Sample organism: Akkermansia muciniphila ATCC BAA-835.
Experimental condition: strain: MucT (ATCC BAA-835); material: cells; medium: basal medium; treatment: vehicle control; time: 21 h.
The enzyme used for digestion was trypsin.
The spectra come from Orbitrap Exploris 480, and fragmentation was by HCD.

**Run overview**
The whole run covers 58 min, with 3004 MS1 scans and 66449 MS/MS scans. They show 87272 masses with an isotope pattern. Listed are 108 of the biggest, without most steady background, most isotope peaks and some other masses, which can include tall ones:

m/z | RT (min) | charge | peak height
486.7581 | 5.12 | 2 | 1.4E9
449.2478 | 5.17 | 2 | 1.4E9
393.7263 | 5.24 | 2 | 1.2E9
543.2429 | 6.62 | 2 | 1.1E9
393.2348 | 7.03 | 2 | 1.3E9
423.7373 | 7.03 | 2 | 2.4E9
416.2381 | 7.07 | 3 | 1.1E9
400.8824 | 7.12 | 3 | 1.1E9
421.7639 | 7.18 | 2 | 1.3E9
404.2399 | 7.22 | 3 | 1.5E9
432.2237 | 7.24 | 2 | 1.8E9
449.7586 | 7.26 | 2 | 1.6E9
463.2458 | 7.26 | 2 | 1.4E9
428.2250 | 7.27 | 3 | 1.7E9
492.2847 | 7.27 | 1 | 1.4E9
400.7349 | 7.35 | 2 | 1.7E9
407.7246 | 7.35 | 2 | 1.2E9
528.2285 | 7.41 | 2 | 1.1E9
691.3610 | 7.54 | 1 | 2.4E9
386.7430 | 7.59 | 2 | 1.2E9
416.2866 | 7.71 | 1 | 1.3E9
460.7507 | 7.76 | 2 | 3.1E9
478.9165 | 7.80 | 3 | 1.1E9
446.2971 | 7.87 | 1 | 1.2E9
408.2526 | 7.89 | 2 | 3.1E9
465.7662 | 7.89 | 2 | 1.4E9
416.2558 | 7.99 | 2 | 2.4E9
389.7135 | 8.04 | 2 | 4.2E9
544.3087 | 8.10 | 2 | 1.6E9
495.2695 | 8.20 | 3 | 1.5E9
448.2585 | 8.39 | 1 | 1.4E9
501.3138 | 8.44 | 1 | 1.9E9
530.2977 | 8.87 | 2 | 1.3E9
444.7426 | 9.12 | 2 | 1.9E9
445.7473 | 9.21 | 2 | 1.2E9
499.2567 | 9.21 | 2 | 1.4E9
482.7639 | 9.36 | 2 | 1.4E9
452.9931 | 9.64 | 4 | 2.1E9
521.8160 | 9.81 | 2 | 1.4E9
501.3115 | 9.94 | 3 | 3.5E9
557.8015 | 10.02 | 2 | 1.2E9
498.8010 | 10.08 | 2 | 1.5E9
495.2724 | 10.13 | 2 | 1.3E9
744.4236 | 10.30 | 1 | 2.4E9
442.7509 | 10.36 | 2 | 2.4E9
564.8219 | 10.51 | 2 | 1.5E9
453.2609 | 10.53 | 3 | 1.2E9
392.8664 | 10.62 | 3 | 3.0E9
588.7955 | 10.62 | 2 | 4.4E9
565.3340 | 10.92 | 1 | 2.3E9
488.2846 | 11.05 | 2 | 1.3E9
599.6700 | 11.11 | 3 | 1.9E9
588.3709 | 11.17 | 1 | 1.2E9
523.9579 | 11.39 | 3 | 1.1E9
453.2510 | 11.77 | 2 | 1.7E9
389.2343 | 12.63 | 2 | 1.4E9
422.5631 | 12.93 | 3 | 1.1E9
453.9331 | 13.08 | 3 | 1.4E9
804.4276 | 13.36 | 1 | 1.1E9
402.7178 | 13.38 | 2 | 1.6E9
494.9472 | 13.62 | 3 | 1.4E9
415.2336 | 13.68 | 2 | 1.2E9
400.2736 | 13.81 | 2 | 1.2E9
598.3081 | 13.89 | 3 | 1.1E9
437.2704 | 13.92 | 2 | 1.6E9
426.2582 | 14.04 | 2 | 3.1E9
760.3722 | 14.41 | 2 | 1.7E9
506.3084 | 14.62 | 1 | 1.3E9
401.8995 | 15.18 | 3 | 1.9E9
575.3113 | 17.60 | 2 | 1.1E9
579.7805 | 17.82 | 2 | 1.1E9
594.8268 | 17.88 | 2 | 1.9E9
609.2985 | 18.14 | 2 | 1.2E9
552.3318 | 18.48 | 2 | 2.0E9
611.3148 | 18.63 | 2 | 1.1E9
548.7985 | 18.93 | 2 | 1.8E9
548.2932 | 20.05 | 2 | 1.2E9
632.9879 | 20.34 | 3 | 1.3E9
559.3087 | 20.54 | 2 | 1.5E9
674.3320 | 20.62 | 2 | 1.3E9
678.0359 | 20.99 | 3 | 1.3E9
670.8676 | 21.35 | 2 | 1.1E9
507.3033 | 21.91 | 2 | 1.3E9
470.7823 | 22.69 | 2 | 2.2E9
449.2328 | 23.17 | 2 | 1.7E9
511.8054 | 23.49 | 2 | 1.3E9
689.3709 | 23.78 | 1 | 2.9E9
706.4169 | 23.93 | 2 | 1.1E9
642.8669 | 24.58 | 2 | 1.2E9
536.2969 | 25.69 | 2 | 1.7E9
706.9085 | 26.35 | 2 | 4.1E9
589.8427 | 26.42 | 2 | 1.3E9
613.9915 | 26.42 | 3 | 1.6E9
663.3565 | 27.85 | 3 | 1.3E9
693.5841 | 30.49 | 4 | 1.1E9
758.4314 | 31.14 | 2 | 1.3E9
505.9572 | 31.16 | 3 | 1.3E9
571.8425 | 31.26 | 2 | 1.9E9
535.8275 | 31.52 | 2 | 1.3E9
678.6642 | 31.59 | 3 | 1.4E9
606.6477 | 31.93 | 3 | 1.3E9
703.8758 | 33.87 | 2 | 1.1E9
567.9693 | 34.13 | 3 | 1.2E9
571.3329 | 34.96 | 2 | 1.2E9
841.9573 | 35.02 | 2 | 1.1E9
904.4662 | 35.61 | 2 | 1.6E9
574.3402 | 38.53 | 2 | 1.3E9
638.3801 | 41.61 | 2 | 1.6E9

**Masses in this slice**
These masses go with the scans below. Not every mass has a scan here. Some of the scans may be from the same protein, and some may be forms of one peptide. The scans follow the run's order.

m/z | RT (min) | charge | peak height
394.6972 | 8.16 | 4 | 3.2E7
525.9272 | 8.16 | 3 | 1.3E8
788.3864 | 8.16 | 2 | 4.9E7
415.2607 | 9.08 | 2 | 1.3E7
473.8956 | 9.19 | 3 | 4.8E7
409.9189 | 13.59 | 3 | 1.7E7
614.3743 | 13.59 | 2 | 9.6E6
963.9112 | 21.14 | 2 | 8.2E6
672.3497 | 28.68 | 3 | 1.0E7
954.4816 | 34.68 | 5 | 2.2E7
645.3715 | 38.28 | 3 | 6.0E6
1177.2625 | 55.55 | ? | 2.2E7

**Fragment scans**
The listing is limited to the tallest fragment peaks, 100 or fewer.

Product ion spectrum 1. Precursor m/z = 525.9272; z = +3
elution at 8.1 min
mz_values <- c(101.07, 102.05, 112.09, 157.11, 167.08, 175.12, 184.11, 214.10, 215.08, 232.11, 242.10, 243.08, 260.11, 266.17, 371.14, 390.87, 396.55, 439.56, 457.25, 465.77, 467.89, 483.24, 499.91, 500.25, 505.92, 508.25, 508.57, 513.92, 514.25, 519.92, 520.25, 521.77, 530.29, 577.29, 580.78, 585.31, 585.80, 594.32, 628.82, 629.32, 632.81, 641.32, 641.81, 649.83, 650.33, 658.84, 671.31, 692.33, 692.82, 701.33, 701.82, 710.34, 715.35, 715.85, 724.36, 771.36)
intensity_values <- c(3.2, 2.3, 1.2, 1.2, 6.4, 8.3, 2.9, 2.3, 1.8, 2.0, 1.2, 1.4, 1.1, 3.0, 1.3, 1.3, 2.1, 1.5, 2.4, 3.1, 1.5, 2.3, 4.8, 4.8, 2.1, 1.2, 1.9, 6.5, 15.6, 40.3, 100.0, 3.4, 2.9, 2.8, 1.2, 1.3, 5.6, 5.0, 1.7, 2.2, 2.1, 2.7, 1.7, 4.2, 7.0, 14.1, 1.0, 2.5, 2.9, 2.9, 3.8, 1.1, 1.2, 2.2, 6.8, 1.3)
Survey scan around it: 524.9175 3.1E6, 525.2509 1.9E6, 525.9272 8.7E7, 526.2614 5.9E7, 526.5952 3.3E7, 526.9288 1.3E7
Assignment: QMEQENRESLRR - secure, 99%
Annotation: 520.25 -> precursor-NH3+++, 519.92 -> precursor-H2O+++, 658.84 -> y10++, 175.12 -> y1, 650.33 -> y10-NH3++, 724.36 -> y11++, 585.80 -> y9-NH3++, 594.32 -> y9++, 649.83 -> y10-H2O++, 521.77 -> y8-NH3++, 101.07 -> a1, 465.77 -> y7++, 266.17 -> y4++, 530.29 -> y8++, 701.33 -> b11++, 692.82 -> b11-NH3++, 692.33 -> b11-H2O++, 457.25 -> y7-NH3++, 483.24 -> y11+++, 102.05 -> Imm-E, 715.85 -> y11-NH3++, 396.55 -> y9+++, 232.11 -> a2, 439.56 -> y10+++, 243.08 -> b2-NH3, 371.14 -> b3-H2O, 585.31 -> y9-H2O++, 242.10 -> b2-H2O, 112.09 -> Imm-R-NH3, 715.35 -> y11-H2O++, 157.11 -> y1-H2O, 260.11 -> b2

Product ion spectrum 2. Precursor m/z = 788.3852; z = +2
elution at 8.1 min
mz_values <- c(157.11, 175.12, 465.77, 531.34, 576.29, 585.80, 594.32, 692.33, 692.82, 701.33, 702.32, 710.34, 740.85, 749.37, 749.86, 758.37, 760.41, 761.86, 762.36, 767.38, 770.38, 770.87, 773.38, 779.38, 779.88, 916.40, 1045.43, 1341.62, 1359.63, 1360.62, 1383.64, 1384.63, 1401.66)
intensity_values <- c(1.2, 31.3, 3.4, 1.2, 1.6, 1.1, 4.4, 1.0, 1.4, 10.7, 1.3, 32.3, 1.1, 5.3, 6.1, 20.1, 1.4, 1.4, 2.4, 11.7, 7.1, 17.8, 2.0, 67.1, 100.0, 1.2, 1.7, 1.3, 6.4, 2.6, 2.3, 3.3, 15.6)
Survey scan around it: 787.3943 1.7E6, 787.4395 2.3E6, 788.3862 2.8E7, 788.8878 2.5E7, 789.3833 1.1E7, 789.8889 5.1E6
The same neutral mass as scan 1, in a different charge state and at about the same time. The peaks in common include scan 1's b11++, y1, y7++ and y9++.
Assignment: QMEQENRESLRR - probable, 90%
Annotation: 779.88 -> precursor-NH3++, 779.38 -> precursor-H2O++, 175.12 -> y1, 1401.66 -> b11, 701.33 -> b11++, 594.32 -> y9++, 465.77 -> y7++, 1384.63 -> b11-NH3, 1383.64 -> b11-H2O, 1045.43 -> b8, 692.82 -> b11-NH3++, 531.34 -> y4, 157.11 -> y1-H2O, 916.40 -> b7, 585.80 -> y9-NH3++, 692.33 -> b11-H2O++

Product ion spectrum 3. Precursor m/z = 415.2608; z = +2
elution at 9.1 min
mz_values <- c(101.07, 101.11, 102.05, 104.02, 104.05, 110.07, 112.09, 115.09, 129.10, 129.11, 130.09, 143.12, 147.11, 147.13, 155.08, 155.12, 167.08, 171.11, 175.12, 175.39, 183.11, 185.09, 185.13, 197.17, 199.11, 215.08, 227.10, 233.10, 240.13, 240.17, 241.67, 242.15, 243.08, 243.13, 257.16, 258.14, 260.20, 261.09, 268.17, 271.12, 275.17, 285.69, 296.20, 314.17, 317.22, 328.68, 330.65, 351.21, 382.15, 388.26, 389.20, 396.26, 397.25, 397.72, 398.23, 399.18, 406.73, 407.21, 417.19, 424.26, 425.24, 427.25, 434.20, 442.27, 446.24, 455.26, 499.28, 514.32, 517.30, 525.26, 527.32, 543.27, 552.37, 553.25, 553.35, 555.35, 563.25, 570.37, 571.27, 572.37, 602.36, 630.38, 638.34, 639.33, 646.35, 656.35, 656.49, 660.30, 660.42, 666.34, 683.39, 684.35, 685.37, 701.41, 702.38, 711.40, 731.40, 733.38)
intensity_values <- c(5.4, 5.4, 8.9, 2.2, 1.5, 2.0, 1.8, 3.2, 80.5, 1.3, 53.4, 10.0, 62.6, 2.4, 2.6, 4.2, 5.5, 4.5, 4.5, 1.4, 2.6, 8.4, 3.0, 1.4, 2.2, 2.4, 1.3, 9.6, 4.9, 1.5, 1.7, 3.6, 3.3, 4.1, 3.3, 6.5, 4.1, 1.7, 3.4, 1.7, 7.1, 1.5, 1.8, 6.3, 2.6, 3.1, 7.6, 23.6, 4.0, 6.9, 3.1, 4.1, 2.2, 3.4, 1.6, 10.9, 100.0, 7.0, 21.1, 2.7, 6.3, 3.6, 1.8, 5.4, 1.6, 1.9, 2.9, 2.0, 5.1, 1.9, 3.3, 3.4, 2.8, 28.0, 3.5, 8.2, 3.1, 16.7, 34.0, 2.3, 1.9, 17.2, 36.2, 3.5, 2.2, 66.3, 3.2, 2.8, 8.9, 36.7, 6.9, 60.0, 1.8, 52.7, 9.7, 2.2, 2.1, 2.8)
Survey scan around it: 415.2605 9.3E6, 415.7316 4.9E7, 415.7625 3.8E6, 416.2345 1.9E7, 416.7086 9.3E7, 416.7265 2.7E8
Assignment: KALEIQK - secure, 99%
Annotation: 129.10 -> y1-H2O, 147.11 -> y1, 130.09 -> y1-NH3, 701.41 -> y6, 351.21 -> y6++, 630.38 -> y5, 102.05 -> Imm-E, 555.35 -> b5, 275.17 -> y2, 388.26 -> y3, 258.14 -> y2-NH3, 314.17 -> internal-ALE, 425.24 -> b4-NH3, 101.11 -> a1, 101.07 -> Imm-Q, 442.27 -> b4, 517.30 -> y4, 427.25 -> internal-ALEI, 499.28 -> y4-H2O, 424.26 -> b4-H2O, 183.11 -> b2-NH3, 296.20 -> b3-NH3

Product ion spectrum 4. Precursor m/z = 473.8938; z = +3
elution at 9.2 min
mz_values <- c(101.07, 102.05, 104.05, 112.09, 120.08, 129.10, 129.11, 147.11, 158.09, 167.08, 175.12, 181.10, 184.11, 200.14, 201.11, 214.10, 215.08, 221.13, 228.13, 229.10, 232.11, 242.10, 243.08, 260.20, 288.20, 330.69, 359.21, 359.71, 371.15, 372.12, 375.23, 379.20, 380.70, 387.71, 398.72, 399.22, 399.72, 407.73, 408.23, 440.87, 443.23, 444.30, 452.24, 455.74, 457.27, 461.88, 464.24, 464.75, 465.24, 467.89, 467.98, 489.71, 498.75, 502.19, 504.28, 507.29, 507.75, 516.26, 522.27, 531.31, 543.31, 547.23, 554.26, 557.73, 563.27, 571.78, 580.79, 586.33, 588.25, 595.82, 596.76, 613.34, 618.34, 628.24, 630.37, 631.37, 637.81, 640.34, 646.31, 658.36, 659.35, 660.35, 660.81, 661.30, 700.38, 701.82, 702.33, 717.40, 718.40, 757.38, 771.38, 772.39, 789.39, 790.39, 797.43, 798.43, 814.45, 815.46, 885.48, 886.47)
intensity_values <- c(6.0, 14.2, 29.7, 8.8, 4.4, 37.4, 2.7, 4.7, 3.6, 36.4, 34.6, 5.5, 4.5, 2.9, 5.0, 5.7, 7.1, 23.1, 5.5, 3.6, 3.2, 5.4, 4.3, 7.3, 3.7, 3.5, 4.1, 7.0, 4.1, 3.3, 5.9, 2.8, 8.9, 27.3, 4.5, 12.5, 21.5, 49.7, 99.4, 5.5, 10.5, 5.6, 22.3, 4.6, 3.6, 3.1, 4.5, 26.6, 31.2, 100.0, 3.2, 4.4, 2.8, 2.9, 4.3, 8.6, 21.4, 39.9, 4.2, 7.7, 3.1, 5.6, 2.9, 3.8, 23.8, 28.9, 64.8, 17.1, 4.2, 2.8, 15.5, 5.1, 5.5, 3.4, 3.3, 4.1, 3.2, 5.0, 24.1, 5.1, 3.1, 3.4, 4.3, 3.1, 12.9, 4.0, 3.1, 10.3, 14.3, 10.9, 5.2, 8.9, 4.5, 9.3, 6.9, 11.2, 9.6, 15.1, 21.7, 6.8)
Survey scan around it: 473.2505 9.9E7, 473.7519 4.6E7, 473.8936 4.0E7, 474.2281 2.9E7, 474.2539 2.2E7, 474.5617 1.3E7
Against scan 2, the neutral mass is about 156.10 Da lighter. Recurring here: scan 2's y1. Shifted by that mass, divided by the ion's charge: scan 2's y4 to 375.23 (y3 here), y7++ to 387.71 (y6++ here), y9++ to 516.26 (y8++ here).
Assignment: QMEQENRESLR - secure, 99%
Annotation: 467.89 -> precursor-H2O+++, 580.79 -> y9++, 516.26 -> y8++, 175.12 -> y1, 104.05 -> Imm-M, 571.78 -> y9-H2O++, 387.71 -> y6++, 646.31 -> y10++, 452.24 -> y7++, 507.75 -> y8-NH3++, 102.05 -> Imm-E, 443.23 -> y7-H2O++, 112.09 -> Imm-R-NH3, 101.07 -> a1, 375.23 -> y3, 242.10 -> b2-H2O, 504.28 -> y4, 243.08 -> b2-NH3, 557.73 -> b9-H2O++, 288.20 -> y2, 158.09 -> y1-NH3, 330.69 -> y5++, 628.24 -> b5-H2O, 372.12 -> b3-NH3, 232.11 -> a2, 129.11 -> Imm-R
Apparently also in the isolation window: MPSGEIRR, charge 2, m/z 473.25; its peaks: 229.10 -> b2, 444.30 -> y3, 502.19 -> b5, 630.37 -> y5, 717.40 -> y6, 771.38 -> b7, 814.45 -> y7

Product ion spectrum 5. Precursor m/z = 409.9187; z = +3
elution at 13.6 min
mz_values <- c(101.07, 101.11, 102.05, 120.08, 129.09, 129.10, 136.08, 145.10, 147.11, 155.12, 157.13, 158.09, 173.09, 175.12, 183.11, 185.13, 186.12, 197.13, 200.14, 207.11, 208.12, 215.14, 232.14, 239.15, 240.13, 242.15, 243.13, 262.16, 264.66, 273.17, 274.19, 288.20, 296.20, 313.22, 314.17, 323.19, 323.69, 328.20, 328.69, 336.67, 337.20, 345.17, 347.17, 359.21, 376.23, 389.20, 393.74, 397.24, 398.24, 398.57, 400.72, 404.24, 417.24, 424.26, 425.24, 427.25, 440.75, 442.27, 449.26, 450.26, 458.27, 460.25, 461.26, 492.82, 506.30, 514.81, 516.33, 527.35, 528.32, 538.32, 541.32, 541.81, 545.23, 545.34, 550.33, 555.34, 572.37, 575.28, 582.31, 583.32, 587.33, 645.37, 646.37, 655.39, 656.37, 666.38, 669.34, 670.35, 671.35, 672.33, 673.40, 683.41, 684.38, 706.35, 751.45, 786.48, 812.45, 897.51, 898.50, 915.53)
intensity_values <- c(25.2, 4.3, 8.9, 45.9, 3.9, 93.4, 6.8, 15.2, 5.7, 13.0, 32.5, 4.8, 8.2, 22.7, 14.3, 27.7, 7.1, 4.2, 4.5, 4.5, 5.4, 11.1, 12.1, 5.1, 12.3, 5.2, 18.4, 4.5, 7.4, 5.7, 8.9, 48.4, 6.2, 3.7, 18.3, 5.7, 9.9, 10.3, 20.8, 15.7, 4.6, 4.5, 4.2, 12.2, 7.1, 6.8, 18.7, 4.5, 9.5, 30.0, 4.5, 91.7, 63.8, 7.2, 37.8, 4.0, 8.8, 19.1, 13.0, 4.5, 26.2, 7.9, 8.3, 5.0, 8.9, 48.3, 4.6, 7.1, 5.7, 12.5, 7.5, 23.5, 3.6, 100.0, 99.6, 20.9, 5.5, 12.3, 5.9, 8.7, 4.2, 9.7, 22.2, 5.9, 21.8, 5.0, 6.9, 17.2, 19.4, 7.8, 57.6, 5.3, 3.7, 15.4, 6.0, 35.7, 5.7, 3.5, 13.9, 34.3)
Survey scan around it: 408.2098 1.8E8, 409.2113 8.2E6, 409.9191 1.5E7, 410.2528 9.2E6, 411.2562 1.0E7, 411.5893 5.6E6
Against scan 3, this peptide measures about 398.23 Da heavier. The peaks in common include scan 3's b4 and b5. Moved by the same mass, divided by the ion's charge: that scan's y1 to 545.34 (y4 here), y2 to 673.40 (y5 here), y3 to 786.48 (y6 here), y4 to 915.53 (y7 here), y6++ to 550.33 (y9++ here).
Assignment: KALEIQKELR - secure, 99%
Annotation: 545.34 -> y4, 550.33 -> y9++, 404.24 -> precursor-NH3+++, 417.24 -> y3, 673.40 -> y5, 288.20 -> y2, 514.81 -> y8++, 425.24 -> b4-NH3, 786.48 -> y6, 915.53 -> y7, 157.13 -> internal-AL-CO, 185.13 -> internal-AL, 458.27 -> y7++, 101.07 -> Imm-Q, 541.81 -> y9-NH3++, 175.12 -> y1, 656.37 -> y5-NH3, 555.34 -> b5, 328.69 -> y5-NH3++, 442.27 -> b4, 393.74 -> y6++, 243.13 -> internal-LE, 314.17 -> internal-ALE, 183.11 -> b2-NH3, 898.50 -> y7-NH3, 449.26 -> y7-H2O++, 538.32 -> b5-NH3, 215.14 -> internal-LE-CO, 328.20 -> y5-H2O++, 102.05 -> Imm-E, 506.30 -> y8-NH3++, 541.32 -> y9-H2O++, 264.66 -> y4-NH3++, 424.26 -> b4-H2O, 296.20 -> b3-NH3, 655.39 -> y5-H2O, 273.17 -> y4++, 683.41 -> b6, 242.15 -> internal-IQ, 666.38 -> b6-NH3, 158.09 -> y1-NH3, 337.20 -> y5++, 200.14 -> b2, 101.11 -> a1, 427.25 -> internal-ALEI, 313.22 -> b3, 897.51 -> y7-H2O

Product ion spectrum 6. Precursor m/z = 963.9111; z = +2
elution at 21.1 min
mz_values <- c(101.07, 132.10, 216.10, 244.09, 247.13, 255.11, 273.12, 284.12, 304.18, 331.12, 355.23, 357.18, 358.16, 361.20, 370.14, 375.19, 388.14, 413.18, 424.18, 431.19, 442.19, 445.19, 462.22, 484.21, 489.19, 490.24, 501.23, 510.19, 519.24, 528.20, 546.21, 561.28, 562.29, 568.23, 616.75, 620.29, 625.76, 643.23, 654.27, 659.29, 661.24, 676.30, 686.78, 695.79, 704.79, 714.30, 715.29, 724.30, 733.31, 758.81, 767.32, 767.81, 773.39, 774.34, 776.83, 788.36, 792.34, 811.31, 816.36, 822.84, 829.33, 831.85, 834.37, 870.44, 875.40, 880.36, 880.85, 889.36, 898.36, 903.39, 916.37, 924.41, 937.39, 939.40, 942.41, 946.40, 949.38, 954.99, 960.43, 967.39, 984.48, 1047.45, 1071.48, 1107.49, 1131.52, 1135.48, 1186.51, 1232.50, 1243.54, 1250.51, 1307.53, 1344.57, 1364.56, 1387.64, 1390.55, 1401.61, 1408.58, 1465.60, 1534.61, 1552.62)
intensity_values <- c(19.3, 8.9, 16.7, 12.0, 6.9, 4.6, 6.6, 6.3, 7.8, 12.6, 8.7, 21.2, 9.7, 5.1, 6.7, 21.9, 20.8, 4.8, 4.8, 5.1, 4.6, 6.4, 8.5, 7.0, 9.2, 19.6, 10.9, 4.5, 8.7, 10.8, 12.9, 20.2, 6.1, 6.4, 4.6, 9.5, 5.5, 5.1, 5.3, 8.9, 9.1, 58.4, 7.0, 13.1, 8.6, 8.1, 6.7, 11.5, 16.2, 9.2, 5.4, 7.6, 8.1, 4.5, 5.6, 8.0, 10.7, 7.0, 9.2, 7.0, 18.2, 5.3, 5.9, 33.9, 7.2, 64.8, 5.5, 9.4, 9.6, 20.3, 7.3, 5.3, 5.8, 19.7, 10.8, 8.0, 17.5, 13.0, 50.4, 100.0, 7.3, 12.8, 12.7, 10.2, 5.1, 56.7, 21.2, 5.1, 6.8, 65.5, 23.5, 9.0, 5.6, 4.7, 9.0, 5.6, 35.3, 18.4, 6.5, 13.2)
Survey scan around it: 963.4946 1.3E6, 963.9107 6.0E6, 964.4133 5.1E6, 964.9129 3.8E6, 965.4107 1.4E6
Assignment: RFGEADGM(+15.99)SPADGTGSQDL - secure, 99%
Annotation: 967.39 -> b9, 1250.51 -> b12, 880.36 -> b8, 676.30 -> b6, 1135.48 -> b11, 960.43 -> y10, 1408.58 -> b14, 1307.53 -> b13, 375.19 -> y3, 1186.51 -> b12-CH4SO, 357.18 -> y3-H2O, 388.14 -> internal-GSQD, 903.39 -> b9-CH4SO, 561.28 -> b5, 939.40 -> a9, 490.24 -> b4, 101.07 -> Imm-Q, 1465.60 -> b15, 949.38 -> b9-H2O, 216.10 -> internal-SQ, 1552.62 -> b16, 695.79 -> b14-H2O++, 1047.45 -> y11, 1071.48 -> b11-CH4SO, 331.12 -> internal-SQD, 244.09 -> internal-QD, 724.30 -> b15-H2O++, 501.23 -> y5-H2O, 942.41 -> y10-H2O, 792.34 -> y8, 1107.49 -> a11, 358.16 -> y3-NH3, 898.36 -> b18++, 620.29 -> y6, 889.36 -> b18-H2O++, 816.36 -> b8-CH4SO, 1344.57 -> b14-CH4SO, 1390.55 -> b14-H2O, 659.29 -> y7-H2O, 132.10 -> y1, 519.24 -> y5, 704.79 -> b14++, 462.22 -> y4, 304.18 -> b2, 767.81 -> b16-H2O++, 484.21 -> b9++, 247.13 -> y2, 273.12 -> internal-GSQ, 1534.61 -> b16-H2O, 445.19 -> y4-NH3, 284.12 -> internal-PAD, 1401.61 -> b15-CH4SO, 625.76 -> b12++, 654.27 -> b13++, 831.85 -> b17-H2O++, 361.20 -> b3, 1232.50 -> b12-H2O, 616.75 -> b12-H2O++, 255.11 -> internal-GSQ-H2O, 442.19 -> internal-PADGT

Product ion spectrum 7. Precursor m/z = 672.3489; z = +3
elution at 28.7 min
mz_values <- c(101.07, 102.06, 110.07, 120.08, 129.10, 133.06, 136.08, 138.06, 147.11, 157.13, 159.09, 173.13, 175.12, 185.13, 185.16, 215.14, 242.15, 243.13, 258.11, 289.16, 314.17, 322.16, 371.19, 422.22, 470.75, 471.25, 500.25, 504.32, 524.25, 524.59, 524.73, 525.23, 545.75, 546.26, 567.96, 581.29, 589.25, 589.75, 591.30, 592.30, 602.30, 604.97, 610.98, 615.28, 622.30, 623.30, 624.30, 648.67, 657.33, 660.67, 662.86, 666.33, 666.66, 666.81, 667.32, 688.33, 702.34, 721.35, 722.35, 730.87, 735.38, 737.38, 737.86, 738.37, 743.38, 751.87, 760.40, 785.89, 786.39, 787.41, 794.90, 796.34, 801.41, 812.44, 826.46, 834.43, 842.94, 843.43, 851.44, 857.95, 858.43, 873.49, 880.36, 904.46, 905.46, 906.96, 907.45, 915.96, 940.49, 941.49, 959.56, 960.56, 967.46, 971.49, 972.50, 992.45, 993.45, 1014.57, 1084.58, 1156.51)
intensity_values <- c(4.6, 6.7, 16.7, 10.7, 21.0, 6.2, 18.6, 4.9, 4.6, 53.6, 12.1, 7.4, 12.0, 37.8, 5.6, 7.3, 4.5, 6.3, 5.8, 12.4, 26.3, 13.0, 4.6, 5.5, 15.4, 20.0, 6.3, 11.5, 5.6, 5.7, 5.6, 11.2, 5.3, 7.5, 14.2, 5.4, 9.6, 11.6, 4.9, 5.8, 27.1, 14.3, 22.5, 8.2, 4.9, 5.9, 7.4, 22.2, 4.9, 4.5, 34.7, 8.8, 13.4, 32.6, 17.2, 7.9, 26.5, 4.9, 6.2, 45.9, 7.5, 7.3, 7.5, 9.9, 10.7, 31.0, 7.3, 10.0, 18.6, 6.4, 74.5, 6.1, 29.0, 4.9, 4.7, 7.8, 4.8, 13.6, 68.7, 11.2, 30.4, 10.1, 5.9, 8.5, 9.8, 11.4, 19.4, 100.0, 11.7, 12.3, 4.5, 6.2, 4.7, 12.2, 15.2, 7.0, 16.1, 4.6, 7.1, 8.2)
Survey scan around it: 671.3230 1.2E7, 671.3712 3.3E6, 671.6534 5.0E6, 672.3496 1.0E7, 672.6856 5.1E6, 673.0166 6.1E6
Assignment: ALEIQKELRQMEQENR - secure, 99%
Annotation: 915.96 -> y14++, 794.90 -> y12++, 851.44 -> y13++, 157.13 -> a2, 730.87 -> y11++, 185.13 -> b2, 602.30 -> y9++, 314.17 -> b3, 610.98 -> y14+++, 648.67 -> y15+++, 907.45 -> y14-NH3++, 786.39 -> y12-NH3++, 972.50 -> y15++, 567.96 -> y13+++, 289.16 -> y2, 175.12 -> y1, 906.96 -> y14-H2O++, 785.89 -> y12-H2O++, 546.26 -> y4, 215.14 -> internal-LE-CO, 102.06 -> Imm-E, 243.13 -> internal-LE, 722.35 -> y11-NH3++, 258.11 -> internal-EQ, 545.75 -> y8++, 812.44 -> b7, 371.19 -> internal-EIQ, 101.07 -> Imm-Q, 242.15 -> internal-IQ
Apparently also in the isolation window: RDDGSVLRFDGNAVVIIDKDNNPR, charge 4, m/z 672.10; its peaks: 500.25 -> y4, 615.28 -> y5, 743.38 -> y6, 971.49 -> y8, 1084.58 -> y9

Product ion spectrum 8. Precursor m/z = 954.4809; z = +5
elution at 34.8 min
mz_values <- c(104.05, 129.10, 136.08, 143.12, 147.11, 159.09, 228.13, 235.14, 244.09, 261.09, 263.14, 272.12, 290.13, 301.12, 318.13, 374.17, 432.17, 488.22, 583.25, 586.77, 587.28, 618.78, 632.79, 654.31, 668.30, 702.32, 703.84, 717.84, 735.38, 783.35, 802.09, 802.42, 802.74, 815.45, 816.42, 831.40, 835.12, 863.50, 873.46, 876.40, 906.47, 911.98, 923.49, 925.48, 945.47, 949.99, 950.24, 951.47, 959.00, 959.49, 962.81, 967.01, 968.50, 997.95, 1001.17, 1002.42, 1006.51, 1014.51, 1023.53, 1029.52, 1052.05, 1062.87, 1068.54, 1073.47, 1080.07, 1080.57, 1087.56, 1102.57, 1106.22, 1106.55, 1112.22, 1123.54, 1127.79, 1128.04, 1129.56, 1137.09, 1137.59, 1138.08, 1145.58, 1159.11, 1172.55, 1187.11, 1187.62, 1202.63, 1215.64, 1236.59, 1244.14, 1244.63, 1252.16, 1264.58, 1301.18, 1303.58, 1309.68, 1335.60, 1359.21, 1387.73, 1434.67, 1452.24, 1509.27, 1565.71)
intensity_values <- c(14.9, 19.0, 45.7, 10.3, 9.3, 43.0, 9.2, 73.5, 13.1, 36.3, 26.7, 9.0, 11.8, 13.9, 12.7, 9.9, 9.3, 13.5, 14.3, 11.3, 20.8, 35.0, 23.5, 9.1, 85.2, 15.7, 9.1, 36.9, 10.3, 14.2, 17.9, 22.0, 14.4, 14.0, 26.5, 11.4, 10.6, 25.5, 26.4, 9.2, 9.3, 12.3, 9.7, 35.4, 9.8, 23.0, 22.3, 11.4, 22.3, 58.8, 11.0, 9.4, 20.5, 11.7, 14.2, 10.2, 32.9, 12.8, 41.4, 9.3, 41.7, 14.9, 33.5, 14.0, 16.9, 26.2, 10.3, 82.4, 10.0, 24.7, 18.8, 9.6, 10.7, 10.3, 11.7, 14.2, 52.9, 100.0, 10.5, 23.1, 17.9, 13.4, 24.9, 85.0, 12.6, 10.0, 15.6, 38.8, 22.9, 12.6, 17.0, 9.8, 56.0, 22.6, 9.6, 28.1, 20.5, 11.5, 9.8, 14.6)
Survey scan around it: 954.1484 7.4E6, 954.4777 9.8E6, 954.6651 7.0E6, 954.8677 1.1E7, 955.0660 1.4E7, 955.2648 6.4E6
Assignment: no confident match

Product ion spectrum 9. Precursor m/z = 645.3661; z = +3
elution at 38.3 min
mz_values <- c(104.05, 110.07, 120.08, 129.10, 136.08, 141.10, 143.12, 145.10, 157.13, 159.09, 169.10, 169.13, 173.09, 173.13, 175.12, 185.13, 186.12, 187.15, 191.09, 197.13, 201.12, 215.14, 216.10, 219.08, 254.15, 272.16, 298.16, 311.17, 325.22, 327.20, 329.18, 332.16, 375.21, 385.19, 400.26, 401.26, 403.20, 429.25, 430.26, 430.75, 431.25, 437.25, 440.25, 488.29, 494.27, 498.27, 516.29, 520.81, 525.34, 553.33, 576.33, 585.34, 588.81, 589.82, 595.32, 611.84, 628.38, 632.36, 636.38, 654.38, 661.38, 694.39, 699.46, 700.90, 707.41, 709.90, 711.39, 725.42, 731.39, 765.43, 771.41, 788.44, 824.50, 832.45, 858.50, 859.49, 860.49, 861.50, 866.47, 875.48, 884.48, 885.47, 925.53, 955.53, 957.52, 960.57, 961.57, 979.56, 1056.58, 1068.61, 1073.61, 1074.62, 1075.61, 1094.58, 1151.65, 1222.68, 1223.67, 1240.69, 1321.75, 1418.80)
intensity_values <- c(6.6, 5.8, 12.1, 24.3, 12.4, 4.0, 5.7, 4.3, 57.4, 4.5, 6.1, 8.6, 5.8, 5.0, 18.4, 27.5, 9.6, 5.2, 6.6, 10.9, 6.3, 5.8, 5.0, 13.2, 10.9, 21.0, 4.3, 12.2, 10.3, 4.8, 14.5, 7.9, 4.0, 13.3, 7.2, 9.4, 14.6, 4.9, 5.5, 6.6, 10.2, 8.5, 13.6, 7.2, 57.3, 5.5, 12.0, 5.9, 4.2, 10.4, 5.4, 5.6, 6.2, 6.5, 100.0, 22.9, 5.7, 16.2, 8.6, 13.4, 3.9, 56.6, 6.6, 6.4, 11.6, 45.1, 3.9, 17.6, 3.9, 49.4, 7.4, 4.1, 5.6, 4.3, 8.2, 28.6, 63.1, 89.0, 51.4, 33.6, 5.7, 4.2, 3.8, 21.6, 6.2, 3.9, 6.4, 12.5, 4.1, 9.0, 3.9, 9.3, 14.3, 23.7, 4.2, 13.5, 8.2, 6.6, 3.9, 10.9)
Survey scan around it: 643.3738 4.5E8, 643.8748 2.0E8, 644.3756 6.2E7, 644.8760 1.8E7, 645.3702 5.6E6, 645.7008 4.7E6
Assignment: ALSMLPVKDITAVTGYVR - secure, 99%
Annotation: 595.32 -> y5, 157.13 -> a2, 494.27 -> y4, 694.39 -> y6, 866.47 -> y8, 765.43 -> y7, 709.90 -> y13++, 875.48 -> y16++, 185.13 -> b2, 1094.58 -> y10, 611.84 -> y11++, 955.53 -> b9, 272.16 -> b3, 175.12 -> y1, 403.20 -> b4, 329.18 -> internal-AVTG, 440.25 -> internal-PVKD, 1222.68 -> y11, 654.38 -> internal-PVKDIT, 385.19 -> b4-H2O, 219.08 -> internal-SM, 979.56 -> y9, 136.08 -> Imm-Y, 516.29 -> b5, 254.15 -> b3-H2O, 1418.80 -> y13, 197.13 -> internal-PV, 553.33 -> internal-PVKDI, 325.22 -> internal-PVK, 1068.61 -> b10, 169.13 -> internal-PV-CO, 437.25 -> y3, 1223.67 -> b12-NH3, 488.29 -> a5, 191.09 -> internal-SM-CO, 1240.69 -> b12, 104.05 -> Imm-M, 700.90 -> y13-H2O++, 201.12 -> internal-LS, 173.09 -> internal-TA, 215.14 -> internal-IT, 585.34 -> b11++, 498.27 -> b5-H2O, 576.33 -> b11-H2O++, 187.15 -> internal-IT-CO, 173.13 -> internal-LS-CO, 298.16 -> y5++, 145.10 -> internal-TA-CO, 1151.65 -> b11-H2O, 375.21 -> a4, 661.38 -> y12++, 1321.75 -> y12

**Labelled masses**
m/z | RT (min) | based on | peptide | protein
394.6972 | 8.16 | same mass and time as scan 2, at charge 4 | QMEQENRESLRR | Uncharacterized protein (B2UKU5)
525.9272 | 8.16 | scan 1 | QMEQENRESLRR | Uncharacterized protein (B2UKU5)
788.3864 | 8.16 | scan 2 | QMEQENRESLRR | Uncharacterized protein (B2UKU5)
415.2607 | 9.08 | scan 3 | KALEIQK | Uncharacterized protein (B2UKU5)
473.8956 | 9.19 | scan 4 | QMEQENRESLR | Uncharacterized protein (B2UKU5)
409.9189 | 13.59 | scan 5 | KALEIQKELR | Uncharacterized protein (B2UKU5)
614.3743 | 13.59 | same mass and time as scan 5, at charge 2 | KALEIQKELR | Uncharacterized protein (B2UKU5)
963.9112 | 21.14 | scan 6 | RFGEADGM(+15.99)SPADGTGSQDL | Uncharacterized protein (B2UKU5)
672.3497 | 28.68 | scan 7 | ALEIQKELRQMEQENR | Uncharacterized protein (B2UKU5)
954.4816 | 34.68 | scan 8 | unassigned | -
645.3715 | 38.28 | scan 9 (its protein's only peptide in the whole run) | ALSMLPVKDITAVTGYVR | Cys-tRNA(Pro)/Cys-tRNA(Cys) deacylase (B2UNQ3) (rests on one peptide)
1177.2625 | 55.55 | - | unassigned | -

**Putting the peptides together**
- Scans 1, 2, 3, 4, 5, 6 and 7: 6 peptides of Uncharacterized protein (Amuc_1394, B2UKU5). These scans cover residues 112-151 of its 151 residues.